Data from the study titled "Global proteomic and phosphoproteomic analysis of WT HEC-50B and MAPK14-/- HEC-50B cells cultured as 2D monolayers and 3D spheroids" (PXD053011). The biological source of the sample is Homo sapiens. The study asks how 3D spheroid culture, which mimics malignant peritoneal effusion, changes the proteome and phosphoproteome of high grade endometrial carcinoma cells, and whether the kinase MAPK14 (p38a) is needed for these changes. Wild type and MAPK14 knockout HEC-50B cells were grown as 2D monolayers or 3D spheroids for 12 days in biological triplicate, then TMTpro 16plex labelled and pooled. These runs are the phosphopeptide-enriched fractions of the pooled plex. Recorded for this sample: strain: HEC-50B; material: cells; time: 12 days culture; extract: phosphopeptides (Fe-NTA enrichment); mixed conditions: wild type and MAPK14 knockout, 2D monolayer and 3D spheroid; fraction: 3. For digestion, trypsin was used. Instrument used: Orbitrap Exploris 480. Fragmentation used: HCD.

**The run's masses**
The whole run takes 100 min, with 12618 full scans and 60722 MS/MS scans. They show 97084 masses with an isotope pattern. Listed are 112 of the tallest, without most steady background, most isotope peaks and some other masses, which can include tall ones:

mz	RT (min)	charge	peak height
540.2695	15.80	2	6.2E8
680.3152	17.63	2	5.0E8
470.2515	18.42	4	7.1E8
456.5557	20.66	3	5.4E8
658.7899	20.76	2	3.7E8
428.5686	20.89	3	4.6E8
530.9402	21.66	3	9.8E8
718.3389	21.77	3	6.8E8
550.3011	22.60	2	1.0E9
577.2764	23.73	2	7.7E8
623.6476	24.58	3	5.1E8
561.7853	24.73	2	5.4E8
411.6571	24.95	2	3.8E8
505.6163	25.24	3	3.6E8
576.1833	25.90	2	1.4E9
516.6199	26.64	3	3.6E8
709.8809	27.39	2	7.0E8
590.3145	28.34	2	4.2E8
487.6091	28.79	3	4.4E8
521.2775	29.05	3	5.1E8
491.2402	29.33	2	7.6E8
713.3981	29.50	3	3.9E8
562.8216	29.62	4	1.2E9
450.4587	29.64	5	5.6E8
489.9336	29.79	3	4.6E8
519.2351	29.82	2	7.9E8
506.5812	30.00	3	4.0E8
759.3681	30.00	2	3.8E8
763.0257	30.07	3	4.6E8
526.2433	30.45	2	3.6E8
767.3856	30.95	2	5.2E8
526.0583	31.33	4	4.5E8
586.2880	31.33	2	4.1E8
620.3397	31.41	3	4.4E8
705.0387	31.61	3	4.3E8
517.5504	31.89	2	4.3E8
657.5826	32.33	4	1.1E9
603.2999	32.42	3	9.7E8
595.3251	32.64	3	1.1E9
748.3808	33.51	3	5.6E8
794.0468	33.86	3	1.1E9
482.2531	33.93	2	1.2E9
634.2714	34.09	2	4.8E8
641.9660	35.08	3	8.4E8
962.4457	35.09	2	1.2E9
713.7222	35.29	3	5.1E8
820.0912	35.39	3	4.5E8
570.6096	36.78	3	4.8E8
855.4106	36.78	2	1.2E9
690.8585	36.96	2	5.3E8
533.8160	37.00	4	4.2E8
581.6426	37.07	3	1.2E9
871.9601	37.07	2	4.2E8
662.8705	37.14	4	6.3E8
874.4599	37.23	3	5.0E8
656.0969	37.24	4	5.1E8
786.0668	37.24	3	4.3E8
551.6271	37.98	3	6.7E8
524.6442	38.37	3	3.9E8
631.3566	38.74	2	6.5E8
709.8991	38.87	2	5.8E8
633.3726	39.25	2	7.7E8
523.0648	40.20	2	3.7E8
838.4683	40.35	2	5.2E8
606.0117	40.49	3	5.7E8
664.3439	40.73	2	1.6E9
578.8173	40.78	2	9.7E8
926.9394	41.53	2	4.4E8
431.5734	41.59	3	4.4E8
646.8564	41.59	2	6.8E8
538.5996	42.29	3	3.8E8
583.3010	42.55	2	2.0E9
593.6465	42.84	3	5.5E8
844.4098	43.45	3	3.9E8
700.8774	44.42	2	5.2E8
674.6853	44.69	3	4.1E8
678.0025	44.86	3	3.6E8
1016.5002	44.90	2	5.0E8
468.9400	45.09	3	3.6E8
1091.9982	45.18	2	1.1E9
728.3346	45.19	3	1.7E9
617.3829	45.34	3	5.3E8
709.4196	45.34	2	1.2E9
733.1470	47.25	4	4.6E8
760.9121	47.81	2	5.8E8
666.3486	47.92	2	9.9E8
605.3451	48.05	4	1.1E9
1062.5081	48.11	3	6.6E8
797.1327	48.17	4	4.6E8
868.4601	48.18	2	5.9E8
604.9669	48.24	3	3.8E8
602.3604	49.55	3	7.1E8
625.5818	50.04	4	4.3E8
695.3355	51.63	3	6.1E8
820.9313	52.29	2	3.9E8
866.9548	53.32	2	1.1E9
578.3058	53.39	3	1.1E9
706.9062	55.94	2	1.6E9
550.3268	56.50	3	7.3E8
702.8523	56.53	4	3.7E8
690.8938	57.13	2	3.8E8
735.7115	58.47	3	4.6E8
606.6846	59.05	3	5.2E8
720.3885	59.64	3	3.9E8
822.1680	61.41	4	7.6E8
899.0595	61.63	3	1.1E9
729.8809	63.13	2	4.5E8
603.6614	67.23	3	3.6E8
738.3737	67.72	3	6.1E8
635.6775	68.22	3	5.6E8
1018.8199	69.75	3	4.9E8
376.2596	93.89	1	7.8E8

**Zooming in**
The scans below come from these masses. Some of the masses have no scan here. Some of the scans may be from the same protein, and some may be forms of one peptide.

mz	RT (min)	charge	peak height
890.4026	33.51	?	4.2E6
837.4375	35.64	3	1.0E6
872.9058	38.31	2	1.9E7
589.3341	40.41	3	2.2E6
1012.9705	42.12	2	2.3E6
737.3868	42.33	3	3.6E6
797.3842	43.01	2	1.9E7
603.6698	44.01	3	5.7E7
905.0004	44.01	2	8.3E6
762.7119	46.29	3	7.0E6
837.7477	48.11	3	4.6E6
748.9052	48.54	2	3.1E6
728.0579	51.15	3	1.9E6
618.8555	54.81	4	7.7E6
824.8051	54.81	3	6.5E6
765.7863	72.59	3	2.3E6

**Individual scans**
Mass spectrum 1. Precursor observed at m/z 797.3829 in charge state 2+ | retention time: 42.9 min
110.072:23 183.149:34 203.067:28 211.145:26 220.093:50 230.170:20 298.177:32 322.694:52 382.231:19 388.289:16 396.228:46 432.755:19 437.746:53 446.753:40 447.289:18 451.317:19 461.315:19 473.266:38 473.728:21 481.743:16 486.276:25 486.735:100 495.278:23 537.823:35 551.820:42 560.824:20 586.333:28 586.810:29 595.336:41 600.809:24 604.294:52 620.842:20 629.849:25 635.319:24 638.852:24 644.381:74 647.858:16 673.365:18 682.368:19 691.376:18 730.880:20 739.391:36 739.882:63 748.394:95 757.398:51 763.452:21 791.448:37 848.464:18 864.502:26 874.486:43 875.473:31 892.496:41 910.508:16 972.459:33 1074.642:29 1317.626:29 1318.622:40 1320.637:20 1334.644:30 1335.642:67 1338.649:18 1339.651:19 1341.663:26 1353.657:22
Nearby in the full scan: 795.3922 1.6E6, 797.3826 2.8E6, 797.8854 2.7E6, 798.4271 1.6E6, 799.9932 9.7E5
Likeliest peptide: [TMTpro]-RNS[Phospho]FTPLSSSN
Assignment confidence: very strong
Other candidates: -
Protein: 6-phosphofructo-2-kinase/fructose-2,6-bisphosphatase 2 (PFKFB2, O60825)
Ion assignments: y2 (220.09), y6 (604.29), b1 (461.32), b7²⁺ (600.81), y2-NH3 (203.07), b3-H3PO4 (644.38), b4-H3PO4 (791.45), b5-H3PO4 (892.50), b5-H2O (972.46), b5-H3PO4²⁺ (446.75), b5-H2O²⁺ (486.74), b6-H3PO4²⁺ (495.28), b7-H3PO4²⁺ (551.82), b8-H3PO4²⁺ (595.34), b8-H2O²⁺ (635.32), b9-H3PO4²⁺ (638.85), b10-H3PO4²⁺ (682.37), precursor-H3PO4²⁺ (748.39), int(PLS) (298.18)

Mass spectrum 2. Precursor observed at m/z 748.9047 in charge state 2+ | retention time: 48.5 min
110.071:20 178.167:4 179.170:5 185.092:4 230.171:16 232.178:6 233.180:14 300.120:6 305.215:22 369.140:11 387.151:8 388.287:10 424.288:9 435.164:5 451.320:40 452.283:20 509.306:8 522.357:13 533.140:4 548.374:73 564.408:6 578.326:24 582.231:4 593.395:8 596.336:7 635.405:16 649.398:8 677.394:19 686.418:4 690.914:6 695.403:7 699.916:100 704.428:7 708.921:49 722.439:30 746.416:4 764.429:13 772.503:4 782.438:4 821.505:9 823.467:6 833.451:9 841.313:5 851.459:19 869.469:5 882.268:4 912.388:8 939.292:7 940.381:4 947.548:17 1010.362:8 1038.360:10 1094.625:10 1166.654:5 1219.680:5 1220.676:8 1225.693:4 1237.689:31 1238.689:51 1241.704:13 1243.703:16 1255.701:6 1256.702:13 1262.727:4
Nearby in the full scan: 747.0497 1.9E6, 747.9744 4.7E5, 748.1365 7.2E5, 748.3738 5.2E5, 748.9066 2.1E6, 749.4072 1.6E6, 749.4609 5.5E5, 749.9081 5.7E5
Likeliest peptide: [TMTpro]-FGS[Phospho]VSSPK[TMTpro]
Assignment confidence: strong
Other candidates: [TMTpro]-FGSVS[Phospho]SPK[TMTpro], very weak
The peaks do not settle the modification site.
Protein: PDZ and LIM domain protein 5 (PDLIM5, Q96HC4)
Ion assignments (best match): y1 (451.32), y2 (548.37), y3 (635.41), y4 (722.44), y5 (821.51), b1 (452.28), b2 (509.31), y4-H2O (704.43), y7-H3PO4 (947.55), b3-H3PO4 (578.33), b4-H3PO4 (677.39), b5-H3PO4 (764.43), b6-H3PO4 (851.46), a1 (424.29), precursor-H3PO4²⁺ (699.92), int(SP) (185.09), intact tag (305.22)

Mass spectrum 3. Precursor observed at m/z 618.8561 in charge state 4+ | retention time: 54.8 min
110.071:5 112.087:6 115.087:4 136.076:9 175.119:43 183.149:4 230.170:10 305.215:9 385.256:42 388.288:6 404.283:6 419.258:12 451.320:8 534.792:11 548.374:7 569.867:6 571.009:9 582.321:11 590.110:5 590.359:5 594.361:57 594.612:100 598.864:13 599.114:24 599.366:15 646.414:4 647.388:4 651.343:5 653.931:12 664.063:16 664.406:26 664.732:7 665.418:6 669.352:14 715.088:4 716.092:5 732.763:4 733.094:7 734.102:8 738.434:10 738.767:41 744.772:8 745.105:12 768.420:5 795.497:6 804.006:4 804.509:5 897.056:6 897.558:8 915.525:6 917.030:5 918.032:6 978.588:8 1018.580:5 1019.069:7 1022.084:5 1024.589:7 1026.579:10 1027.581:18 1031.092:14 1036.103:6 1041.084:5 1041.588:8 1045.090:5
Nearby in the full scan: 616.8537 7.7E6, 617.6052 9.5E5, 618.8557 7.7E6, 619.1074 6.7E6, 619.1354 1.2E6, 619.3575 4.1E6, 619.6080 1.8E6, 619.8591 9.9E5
Likeliest peptide: [TMTpro]-NYSVGSRPLK[TMTpro]PLS[Phospho]PLR
Assignment confidence: very strong
Other candidates: -
Protein: 6-phosphofructo-2-kinase/fructose-2,6-bisphosphatase 2 (PFKFB2, O60825)
Ion assignments: y1 (175.12), y3 (385.26), y15²⁺ (1027.58), b1 (419.26), b2 (582.32), b3 (669.35), b4 (768.42), b7²⁺ (534.79), b10³⁺ (571.01), y9-H3PO4²⁺ (653.93), y12-H3PO4²⁺ (804.01), y14-H3PO4²⁺ (897.06), y15-H3PO4²⁺ (978.59), y15-H2O²⁺ (1018.58), y15-NH3²⁺ (1019.07), b3-H2O (651.34), precursor-H3PO4⁴⁺ (594.36), R-NH3 immonium (112.09), Y immonium (136.08), intact tag (305.22), precursor-H3PO4⁴⁺ M+1 (594.61), y12-H3PO4²⁺ M+1 (804.51), y14-H3PO4²⁺ M+1 (897.56)

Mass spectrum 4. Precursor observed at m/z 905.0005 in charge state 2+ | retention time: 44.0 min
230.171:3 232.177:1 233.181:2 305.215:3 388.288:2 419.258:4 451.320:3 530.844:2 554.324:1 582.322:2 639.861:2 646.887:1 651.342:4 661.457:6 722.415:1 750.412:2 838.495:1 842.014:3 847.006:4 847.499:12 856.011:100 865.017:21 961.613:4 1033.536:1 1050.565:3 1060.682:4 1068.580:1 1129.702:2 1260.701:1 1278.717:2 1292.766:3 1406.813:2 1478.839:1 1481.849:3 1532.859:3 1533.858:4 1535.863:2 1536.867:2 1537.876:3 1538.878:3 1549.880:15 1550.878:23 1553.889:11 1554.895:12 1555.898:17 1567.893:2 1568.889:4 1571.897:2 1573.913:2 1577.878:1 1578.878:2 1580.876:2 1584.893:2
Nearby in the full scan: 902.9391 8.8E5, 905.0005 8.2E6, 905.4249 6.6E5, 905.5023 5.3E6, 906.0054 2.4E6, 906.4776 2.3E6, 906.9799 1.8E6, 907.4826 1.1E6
Likeliest peptide: [TMTpro]-NYS[Phospho]VGSRPLK[TMTpro]
Assignment confidence: very strong
Other candidates: -
Protein: 6-phosphofructo-2-kinase/fructose-2,6-bisphosphatase 2 (PFKFB2, O60825)
Ion assignments: y1 (451.32), y3 (661.46), y6 (961.61), y7 (1060.68), y7²⁺ (530.84), b1 (419.26), b2 (582.32), y8-H3PO4 (1129.70), y9-H3PO4 (1292.77), y9-H3PO4²⁺ (646.89), b3-H3PO4 (651.34), b4-H3PO4 (750.41), b7-H3PO4 (1050.57), b9-H3PO4 (1260.70), a2 (554.32), precursor-H3PO4²⁺ (856.01), intact tag (305.22)

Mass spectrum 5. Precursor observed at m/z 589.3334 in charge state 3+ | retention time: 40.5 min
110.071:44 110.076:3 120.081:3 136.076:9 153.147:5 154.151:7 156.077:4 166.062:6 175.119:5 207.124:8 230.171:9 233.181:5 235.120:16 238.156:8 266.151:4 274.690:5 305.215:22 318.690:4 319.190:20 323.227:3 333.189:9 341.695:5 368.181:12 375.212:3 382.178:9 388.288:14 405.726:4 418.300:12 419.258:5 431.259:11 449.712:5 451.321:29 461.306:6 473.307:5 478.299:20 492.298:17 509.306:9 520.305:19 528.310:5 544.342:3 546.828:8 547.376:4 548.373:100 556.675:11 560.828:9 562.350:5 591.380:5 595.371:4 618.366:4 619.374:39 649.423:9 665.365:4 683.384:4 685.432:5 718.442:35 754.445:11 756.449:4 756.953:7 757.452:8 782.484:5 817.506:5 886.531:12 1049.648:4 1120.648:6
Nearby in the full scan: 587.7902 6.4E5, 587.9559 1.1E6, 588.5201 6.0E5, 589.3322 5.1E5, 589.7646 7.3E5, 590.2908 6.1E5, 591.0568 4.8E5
Likeliest peptide: [TMTpro]-NTVVVS[Phospho]PHPK[TMTpro]
Assignment confidence: very strong
Other candidates: -
Protein: DNA helicase MCM9 (MCM9, Q9NXL9)
Ion assignments: y1 (451.32), y2 (548.37), y2²⁺ (274.69), y3 (685.43), y4 (782.48), b1 (419.26), b2 (520.31), b3 (619.37), b4 (718.44), b5 (817.51), y7-H3PO4 (1049.65), y9-H2O²⁺ (665.37), b6-H3PO4 (886.53), b8-H3PO4 (1120.65), b8-H3PO4²⁺ (560.83), a3 (591.38), precursor-H3PO4³⁺ (556.68), int(PH-CO) (207.12), int(PH) (235.12), H immonium (110.07), intact tag (305.22)

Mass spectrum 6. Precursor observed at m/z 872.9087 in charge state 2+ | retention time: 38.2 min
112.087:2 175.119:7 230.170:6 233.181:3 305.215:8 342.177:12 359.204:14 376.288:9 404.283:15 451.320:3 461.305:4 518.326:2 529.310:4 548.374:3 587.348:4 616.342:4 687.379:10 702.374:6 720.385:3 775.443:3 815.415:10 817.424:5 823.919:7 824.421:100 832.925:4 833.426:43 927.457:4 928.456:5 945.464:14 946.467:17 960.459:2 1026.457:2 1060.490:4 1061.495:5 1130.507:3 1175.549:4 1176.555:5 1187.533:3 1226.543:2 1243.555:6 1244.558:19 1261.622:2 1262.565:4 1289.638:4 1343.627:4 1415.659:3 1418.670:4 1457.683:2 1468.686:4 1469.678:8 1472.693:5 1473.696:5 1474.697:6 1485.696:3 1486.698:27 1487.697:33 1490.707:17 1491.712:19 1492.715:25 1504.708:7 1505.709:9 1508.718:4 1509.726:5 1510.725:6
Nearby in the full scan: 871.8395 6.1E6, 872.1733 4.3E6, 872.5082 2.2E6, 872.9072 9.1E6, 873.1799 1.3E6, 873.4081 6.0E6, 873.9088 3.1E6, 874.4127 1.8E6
Likeliest peptide: [TMTpro]-VGGS[Phospho]DEEASGIPSR
Assignment confidence: very strong
Other candidates: -
Protein: Suppressor of SWI4 1 homolog (PPAN, Q9NQ55)
Ion assignments: y1 (175.12), y3 (359.20), y5 (529.31), y6 (616.34), y7 (687.38), y9 (945.46), y10 (1060.49), b1 (404.28), b2 (461.31), b3 (518.33), y3-NH3 (342.18), y9-H2O (927.46), y13-H3PO4 (1243.56), b4-H3PO4 (587.35), b5-H3PO4 (702.37), b7-H3PO4 (960.46), b10-H3PO4 (1175.55), a1 (376.29), precursor-H3PO4²⁺ (823.92), R-NH3 immonium (112.09), intact tag (305.22), y9 M+1 (946.47), y10 M+1 (1061.50), b10-H3PO4 M+1 (1176.56)

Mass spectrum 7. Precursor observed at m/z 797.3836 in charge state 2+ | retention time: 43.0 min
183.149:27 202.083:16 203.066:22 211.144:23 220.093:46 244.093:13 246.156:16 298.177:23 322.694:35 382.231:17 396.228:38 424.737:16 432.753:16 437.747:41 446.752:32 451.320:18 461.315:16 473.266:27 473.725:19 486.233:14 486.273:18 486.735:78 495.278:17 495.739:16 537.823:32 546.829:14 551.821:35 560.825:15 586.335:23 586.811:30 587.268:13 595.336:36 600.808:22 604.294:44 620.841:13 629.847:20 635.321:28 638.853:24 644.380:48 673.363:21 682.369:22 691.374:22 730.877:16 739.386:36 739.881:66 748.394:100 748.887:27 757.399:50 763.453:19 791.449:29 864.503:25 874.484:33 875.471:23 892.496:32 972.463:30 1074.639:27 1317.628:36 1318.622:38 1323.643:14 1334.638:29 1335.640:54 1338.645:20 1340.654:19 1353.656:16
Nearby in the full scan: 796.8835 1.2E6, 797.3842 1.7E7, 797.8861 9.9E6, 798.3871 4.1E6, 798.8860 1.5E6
Same precursor as scan 1 and at about the same time. The peaks in common include scan 1's b1, b7²⁺, y2 and y6.
Likeliest peptide: [TMTpro]-RNS[Phospho]FTPLSSSN
Assignment confidence: very strong
Other candidates: -
Protein: 6-phosphofructo-2-kinase/fructose-2,6-bisphosphatase 2 (PFKFB2, O60825)
Ion assignments: y2 (220.09), y6 (604.29), b1 (461.32), b5²⁺ (495.74), b7²⁺ (600.81), y2-H2O (202.08), y2-NH3 (203.07), y6-NH3 (587.27), b3-H3PO4 (644.38), b4-H3PO4 (791.45), b5-H3PO4 (892.50), b5-H2O (972.46), b5-H3PO4²⁺ (446.75), b5-H2O²⁺ (486.74), b6-H3PO4²⁺ (495.28), b7-H3PO4²⁺ (551.82), b8-H3PO4²⁺ (595.34), b8-H2O²⁺ (635.32), b9-H3PO4²⁺ (638.85), b10-H3PO4²⁺ (682.37), precursor-H3PO4²⁺ (748.39), int(PLS) (298.18)

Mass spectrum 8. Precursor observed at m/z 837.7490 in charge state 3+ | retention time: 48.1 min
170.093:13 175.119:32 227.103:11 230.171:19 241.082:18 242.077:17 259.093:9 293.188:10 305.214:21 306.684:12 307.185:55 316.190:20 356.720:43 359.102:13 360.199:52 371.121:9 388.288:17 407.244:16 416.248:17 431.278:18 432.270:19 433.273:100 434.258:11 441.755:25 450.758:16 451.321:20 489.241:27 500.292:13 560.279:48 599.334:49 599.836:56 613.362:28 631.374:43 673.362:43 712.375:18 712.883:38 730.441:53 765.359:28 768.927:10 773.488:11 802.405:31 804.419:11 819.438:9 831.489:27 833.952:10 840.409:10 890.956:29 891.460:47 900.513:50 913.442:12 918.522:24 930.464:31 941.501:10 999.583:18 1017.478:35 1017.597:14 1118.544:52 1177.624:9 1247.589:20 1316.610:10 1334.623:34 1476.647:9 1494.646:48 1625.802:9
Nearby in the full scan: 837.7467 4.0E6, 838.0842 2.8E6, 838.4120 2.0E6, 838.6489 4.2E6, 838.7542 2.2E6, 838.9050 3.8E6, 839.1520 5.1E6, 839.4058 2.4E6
Likeliest peptide: [TMTpro]-QPTVTSVC[Carbamidomethyl]SETSQELAEGQR
Assignment confidence: very strong
Other candidates: -
Protein: PDZ and LIM domain protein 5 (PDLIM5, Q96HC4)
Ion assignments: y1 (175.12), y3 (360.20), y4 (489.24), y5 (560.28), y6 (673.36), y7 (802.41), y8 (930.46), y10 (1118.54), y11 (1247.59), y12 (1334.62), y13 (1494.65), b1 (433.27), b3 (631.37), b4 (730.44), b5 (831.49), b6 (918.52), b7 (1017.60), b8 (1177.62), y8-NH3 (913.44), y12-H2O (1316.61), y13-H2O (1476.65), b3-H2O (613.36), b6-H2O (900.51), b7-H2O (999.58), intact tag (305.21)

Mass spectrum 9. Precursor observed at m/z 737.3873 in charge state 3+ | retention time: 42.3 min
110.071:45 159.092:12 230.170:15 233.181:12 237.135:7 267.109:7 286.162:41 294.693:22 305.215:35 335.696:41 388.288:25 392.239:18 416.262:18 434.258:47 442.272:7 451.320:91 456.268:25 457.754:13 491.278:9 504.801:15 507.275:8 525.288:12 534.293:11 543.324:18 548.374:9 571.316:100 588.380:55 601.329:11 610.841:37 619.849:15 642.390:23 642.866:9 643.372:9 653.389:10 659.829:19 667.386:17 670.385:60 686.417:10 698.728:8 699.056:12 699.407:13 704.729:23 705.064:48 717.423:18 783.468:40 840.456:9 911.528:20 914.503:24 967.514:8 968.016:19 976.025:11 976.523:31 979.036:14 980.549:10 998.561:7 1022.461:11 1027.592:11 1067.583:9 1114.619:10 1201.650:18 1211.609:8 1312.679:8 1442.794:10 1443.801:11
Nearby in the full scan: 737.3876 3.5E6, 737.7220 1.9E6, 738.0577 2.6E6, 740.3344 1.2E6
Likeliest peptide: [TMTpro]-EHVLQSSLS[Phospho]QEHK[TMTpro]
Assignment confidence: strong
Other candidates: -
Protein: DNA-binding protein RFX5 (RFX5, P48382)
Ion assignments: y1 (451.32), y2 (588.38), y2²⁺ (294.69), y3 (717.42), b1 (434.26), b2 (571.32), b2²⁺ (286.16), b3 (670.39), b3²⁺ (335.70), b4 (783.47), b4²⁺ (392.24), b5 (911.53), b5²⁺ (456.27), b6 (998.56), y3-H2O (699.41), y5-H3PO4 (914.50), y5-H3PO4²⁺ (457.75), y6-H3PO4 (1027.59), y7-H3PO4 (1114.62), y8-H3PO4 (1201.65), y8-H3PO4²⁺ (601.33), y10-H3PO4 (1442.79), b6-H2O (980.55), b7-H2O (1067.58), b7-H2O²⁺ (534.29), a2 (543.32), a3 (642.39), precursor-H3PO4³⁺ (704.73), int(HV) (237.14), int(EH) (267.11), H immonium (110.07), intact tag (305.22), precursor-H3PO4³⁺ M+1 (705.06), y10-H3PO4 M+1 (1443.80)

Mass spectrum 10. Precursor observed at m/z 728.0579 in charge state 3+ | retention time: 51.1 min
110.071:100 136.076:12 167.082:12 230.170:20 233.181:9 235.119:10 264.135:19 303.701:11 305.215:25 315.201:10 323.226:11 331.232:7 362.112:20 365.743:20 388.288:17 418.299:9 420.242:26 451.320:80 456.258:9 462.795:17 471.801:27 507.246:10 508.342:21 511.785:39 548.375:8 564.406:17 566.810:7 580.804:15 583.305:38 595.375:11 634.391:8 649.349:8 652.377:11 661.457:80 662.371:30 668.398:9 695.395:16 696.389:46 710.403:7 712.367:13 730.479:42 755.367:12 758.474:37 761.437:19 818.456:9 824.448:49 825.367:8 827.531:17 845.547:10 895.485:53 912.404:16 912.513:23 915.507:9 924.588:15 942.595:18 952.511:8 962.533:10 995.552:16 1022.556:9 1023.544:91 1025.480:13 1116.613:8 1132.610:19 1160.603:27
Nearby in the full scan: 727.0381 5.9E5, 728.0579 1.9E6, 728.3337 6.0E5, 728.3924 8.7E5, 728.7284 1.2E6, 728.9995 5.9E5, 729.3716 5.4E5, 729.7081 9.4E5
Likeliest peptide: [TMTpro]-DYLQAQHPPS[Phospho]PIK[TMTpro]
Assignment confidence: very strong
Other candidates: -
Protein: Protein Daple (CCDC88C, Q9P219)
Ion assignments: y1 (451.32), y2 (564.41), y3 (661.46), y3²⁺ (331.23), y6 (1022.56), y6²⁺ (511.79), b1 (420.24), b2 (583.31), b3 (696.39), b4 (824.45), b5 (895.49), b6 (1023.54), b7 (1160.60), b7²⁺ (580.80), y4-H3PO4 (730.48), y4-H3PO4²⁺ (365.74), y5-H3PO4 (827.53), y6-H3PO4 (924.59), y6-H3PO4²⁺ (462.80), b10-H3PO4²⁺ (712.37), a3 (668.40), a6 (995.55), a7 (1132.61), precursor-H3PO4³⁺ (695.40), int(HP) (235.12), int(PPS[Phospho]) (362.11), H immonium (110.07), Y immonium (136.08), intact tag (305.22)

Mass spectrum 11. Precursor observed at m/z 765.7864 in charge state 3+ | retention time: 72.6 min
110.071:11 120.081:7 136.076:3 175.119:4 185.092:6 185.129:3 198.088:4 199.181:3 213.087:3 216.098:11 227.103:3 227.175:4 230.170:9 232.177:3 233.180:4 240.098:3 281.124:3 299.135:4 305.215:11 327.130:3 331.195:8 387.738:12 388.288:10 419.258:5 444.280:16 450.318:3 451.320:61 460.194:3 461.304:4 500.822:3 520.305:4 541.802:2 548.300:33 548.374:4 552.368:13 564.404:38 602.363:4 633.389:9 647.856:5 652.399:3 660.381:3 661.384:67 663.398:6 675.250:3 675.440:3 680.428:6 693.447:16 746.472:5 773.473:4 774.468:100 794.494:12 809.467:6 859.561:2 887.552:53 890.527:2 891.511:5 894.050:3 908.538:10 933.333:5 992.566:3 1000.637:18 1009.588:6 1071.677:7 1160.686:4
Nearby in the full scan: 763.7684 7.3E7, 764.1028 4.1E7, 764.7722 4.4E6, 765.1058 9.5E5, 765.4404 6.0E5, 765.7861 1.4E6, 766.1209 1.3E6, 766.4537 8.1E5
Likeliest peptide: [TMTpro]-NEIIILANTTNTELK[TMTpro]
Assignment confidence: very strong
Other candidates: -
Protein: Twinfilin-1 (TWF1, Q12792)
Ion assignments: y1 (451.32), y2 (564.40), y3 (693.45), y4 (794.49), y5 (908.54), y6 (1009.59), b1 (419.26), b2 (548.30), b3 (661.38), b4 (774.47), b5 (887.55), b6 (1000.64), b7 (1071.68), y3-H2O (675.44), y5-H2O (890.53), y5-NH3 (891.51), y6-NH3 (992.57), y12-NH3²⁺ (809.47), a2 (520.31), a3 (633.39), a4 (746.47), a5 (859.56), int(LA) (185.13), int(NT-H2O) (198.09), int(II-CO) (199.18), int(NT) (216.10), int(II) (227.18), intact tag (305.22)

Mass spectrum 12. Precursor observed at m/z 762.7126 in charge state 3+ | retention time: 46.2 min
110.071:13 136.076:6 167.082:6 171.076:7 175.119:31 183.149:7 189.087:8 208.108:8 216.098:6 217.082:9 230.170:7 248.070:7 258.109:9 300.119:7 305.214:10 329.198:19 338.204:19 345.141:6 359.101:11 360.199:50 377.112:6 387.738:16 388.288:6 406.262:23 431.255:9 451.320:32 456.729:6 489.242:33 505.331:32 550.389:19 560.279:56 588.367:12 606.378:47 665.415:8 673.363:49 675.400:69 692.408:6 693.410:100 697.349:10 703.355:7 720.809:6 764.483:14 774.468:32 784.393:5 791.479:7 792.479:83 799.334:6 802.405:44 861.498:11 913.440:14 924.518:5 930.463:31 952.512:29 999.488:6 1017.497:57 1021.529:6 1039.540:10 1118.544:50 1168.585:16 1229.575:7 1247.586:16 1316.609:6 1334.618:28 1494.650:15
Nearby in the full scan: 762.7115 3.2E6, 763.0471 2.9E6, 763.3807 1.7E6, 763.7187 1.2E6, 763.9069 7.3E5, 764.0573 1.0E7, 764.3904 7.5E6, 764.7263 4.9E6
Against scan 8, the neutral mass is about 225.11 Da lighter. The peaks in common include that scan's y5, y6, y7, y8, y10, y11, y12 and y13. Moved by the same mass: that scan's b3 to 406.26 (b1 here), b4 to 505.33 (b2 here), b5 to 606.38 (b3 here), b6 to 693.41 (b4 here), b7 to 792.48 (b5 here).
Likeliest peptide: [TMTpro]-TVTSVC[Carbamidomethyl]SETSQELAEGQR
Assignment confidence: very strong
Other candidates: -
Protein: PDZ and LIM domain protein 5 (PDLIM5, Q96HC4)
Ion assignments: y1 (175.12), y3 (360.20), y4 (489.24), y5 (560.28), y6 (673.36), y7 (802.41), y8 (930.46), y9 (1017.50), y10 (1118.54), y11 (1247.59), y12 (1334.62), y13 (1494.65), b1 (406.26), b2 (505.33), b3 (606.38), b4 (693.41), b5 (792.48), b6 (952.51), b7 (1039.54), b8 (1168.59), y7-H2O (784.39), y8-NH3 (913.44), y8-H2O²⁺ (456.73), y9-H2O (999.49), y11-H2O (1229.58), y12-H2O (1316.61), b3-H2O (588.37), b4-H2O (675.40), b5-H2O (774.47), b7-H2O (1021.53), a4 (665.42), a5 (764.48), a6 (924.52), int(TS-H2O) (171.08), int(TS) (189.09), int(SQ) (216.10), int(SE) (217.08), int(C[Carbamidomethyl]S) (248.07), int(QE) (258.11), int(SQE) (345.14), int(C[Carbamidomethyl]SE-H2O) (359.10), int(C[Carbamidomethyl]SE) (377.11), intact tag (305.21)

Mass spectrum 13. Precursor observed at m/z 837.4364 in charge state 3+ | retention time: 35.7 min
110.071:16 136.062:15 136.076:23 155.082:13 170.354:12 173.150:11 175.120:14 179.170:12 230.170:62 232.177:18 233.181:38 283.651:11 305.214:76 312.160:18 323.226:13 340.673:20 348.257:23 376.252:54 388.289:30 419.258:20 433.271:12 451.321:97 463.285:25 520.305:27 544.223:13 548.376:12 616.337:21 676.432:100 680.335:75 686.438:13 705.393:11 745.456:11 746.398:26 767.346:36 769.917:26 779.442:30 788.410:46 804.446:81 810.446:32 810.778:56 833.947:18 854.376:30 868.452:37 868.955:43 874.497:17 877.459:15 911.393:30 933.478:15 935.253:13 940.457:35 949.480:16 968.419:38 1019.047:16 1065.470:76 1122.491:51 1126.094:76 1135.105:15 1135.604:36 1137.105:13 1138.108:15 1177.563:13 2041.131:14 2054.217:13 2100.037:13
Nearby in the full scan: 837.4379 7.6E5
Likeliest peptide: [TMTpro]-ASGPEAC[Carbamidomethyl]K[TMTpro]QES[Phospho]PQK[TMTpro] picked at isotope +1
Assignment confidence: very strong
Other candidates: -
Protein: Protein Daple (CCDC88C, Q9P219)
Ion assignments: y1 (451.32), y3 (676.43), b1 (376.25), b2 (463.29), b3 (520.31), b5 (746.40), b8²⁺ (705.39), b10²⁺ (833.95), y4-H3PO4 (745.46), y5-H3PO4 (874.50), b11-H3PO4²⁺ (868.45), a1 (348.26), precursor-H3PO4³⁺ (804.45), intact tag (305.21), b11-H3PO4²⁺ M+1 (868.96)

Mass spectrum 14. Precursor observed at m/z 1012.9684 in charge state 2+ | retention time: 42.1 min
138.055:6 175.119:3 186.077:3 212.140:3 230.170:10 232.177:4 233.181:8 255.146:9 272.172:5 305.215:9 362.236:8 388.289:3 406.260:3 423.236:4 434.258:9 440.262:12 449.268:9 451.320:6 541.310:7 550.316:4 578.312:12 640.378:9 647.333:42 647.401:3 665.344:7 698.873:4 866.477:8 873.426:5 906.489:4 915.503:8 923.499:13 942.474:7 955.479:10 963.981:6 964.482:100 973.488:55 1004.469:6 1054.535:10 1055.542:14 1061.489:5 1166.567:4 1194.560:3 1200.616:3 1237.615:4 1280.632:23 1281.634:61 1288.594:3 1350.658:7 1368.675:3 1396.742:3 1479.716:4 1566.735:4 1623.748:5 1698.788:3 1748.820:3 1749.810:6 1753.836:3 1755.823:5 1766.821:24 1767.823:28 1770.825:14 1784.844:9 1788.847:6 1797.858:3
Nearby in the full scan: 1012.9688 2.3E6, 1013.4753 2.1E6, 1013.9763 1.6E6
Likeliest peptide: [TMTpro]-GSES[Phospho]PEMGPEVTPAPR
Assignment confidence: very strong
Other candidates: -
Protein: DNA-binding protein RFX5 (RFX5, P48382)
Ion assignments: y1 (175.12), y2 (272.17), y4 (440.26), y5 (541.31), y6 (640.38), y8 (866.48), y9 (923.50), y10 (1054.54), y12 (1280.63), b1 (362.24), b2 (449.27), b3 (578.31), y2-NH3 (255.15), y4-NH3 (423.24), b4-H3PO4 (647.33), b6-H3PO4 (873.43), b8-H3PO4 (1061.49), a3 (550.32), precursor-H3PO4²⁺ (963.98), intact tag (305.22)

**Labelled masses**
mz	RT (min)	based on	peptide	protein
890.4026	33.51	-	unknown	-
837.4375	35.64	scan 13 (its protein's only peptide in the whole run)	[TMTpro]-ASGPEAC[Carbamidomethyl]K[TMTpro]QES[Phospho]PQK[TMTpro] picked at isotope +1	CCDC88C (rests on one peptide)
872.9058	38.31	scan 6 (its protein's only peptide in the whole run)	[TMTpro]-VGGS[Phospho]DEEASGIPSR	PPAN (rests on one peptide)
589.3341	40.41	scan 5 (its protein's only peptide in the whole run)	[TMTpro]-NTVVVS[Phospho]PHPK[TMTpro]	MCM9 (rests on one peptide)
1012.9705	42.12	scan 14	[TMTpro]-GSES[Phospho]PEMGPEVTPAPR	RFX5
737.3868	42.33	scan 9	[TMTpro]-EHVLQSSLS[Phospho]QEHK[TMTpro]	RFX5
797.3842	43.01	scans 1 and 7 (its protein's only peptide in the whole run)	[TMTpro]-RNS[Phospho]FTPLSSSN	PFKFB2 (rests on one peptide)
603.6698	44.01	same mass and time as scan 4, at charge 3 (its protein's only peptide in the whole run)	[TMTpro]-NYS[Phospho]VGSRPLK[TMTpro]	PFKFB2 (rests on one peptide)
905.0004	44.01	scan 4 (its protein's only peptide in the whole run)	[TMTpro]-NYS[Phospho]VGSRPLK[TMTpro]	PFKFB2 (rests on one peptide)
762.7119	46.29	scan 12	[TMTpro]-TVTSVC[Carbamidomethyl]SETSQELAEGQR	PDLIM5
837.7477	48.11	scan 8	[TMTpro]-QPTVTSVC[Carbamidomethyl]SETSQELAEGQR	PDLIM5
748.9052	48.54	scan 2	[TMTpro]-FGS[Phospho]VSSPK[TMTpro] (site uncertain)	PDLIM5
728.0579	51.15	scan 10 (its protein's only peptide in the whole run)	[TMTpro]-DYLQAQHPPS[Phospho]PIK[TMTpro]	CCDC88C (rests on one peptide)
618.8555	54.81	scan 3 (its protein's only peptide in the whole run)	[TMTpro]-NYSVGSRPLK[TMTpro]PLS[Phospho]PLR	PFKFB2 (rests on one peptide)
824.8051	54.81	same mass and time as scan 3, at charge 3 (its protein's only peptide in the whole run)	[TMTpro]-NYSVGSRPLK[TMTpro]PLS[Phospho]PLR	PFKFB2 (rests on one peptide)
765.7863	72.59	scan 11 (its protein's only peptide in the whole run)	[TMTpro]-NEIIILANTTNTELK[TMTpro]	TWF1 (rests on one peptide)

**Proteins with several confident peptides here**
- Scans 1, 3, 4 and 7: 3 peptides of 6-phosphofructo-2-kinase/fructose-2,6-bisphosphatase 2 (PFKFB2, O60825). These scans cover residues 464-474 and 481-496 of its 505 residues.
- Scans 2, 8 and 12: 3 peptides of PDZ and LIM domain protein 5 (PDLIM5, Q96HC4). These scans cover residues 132-139 and 206-225 of its 596 residues.
- Scans 9 and 14: 2 peptides of DNA-binding protein RFX5 (RFX5, P48382). These scans cover residues 182-197 and 597-609 of its 616 residues.
- Scans 10 and 13: 2 peptides of Protein Daple (CCDC88C, Q9P219). These scans cover residues 218-230 and 1815-1828 of its 2028 residues.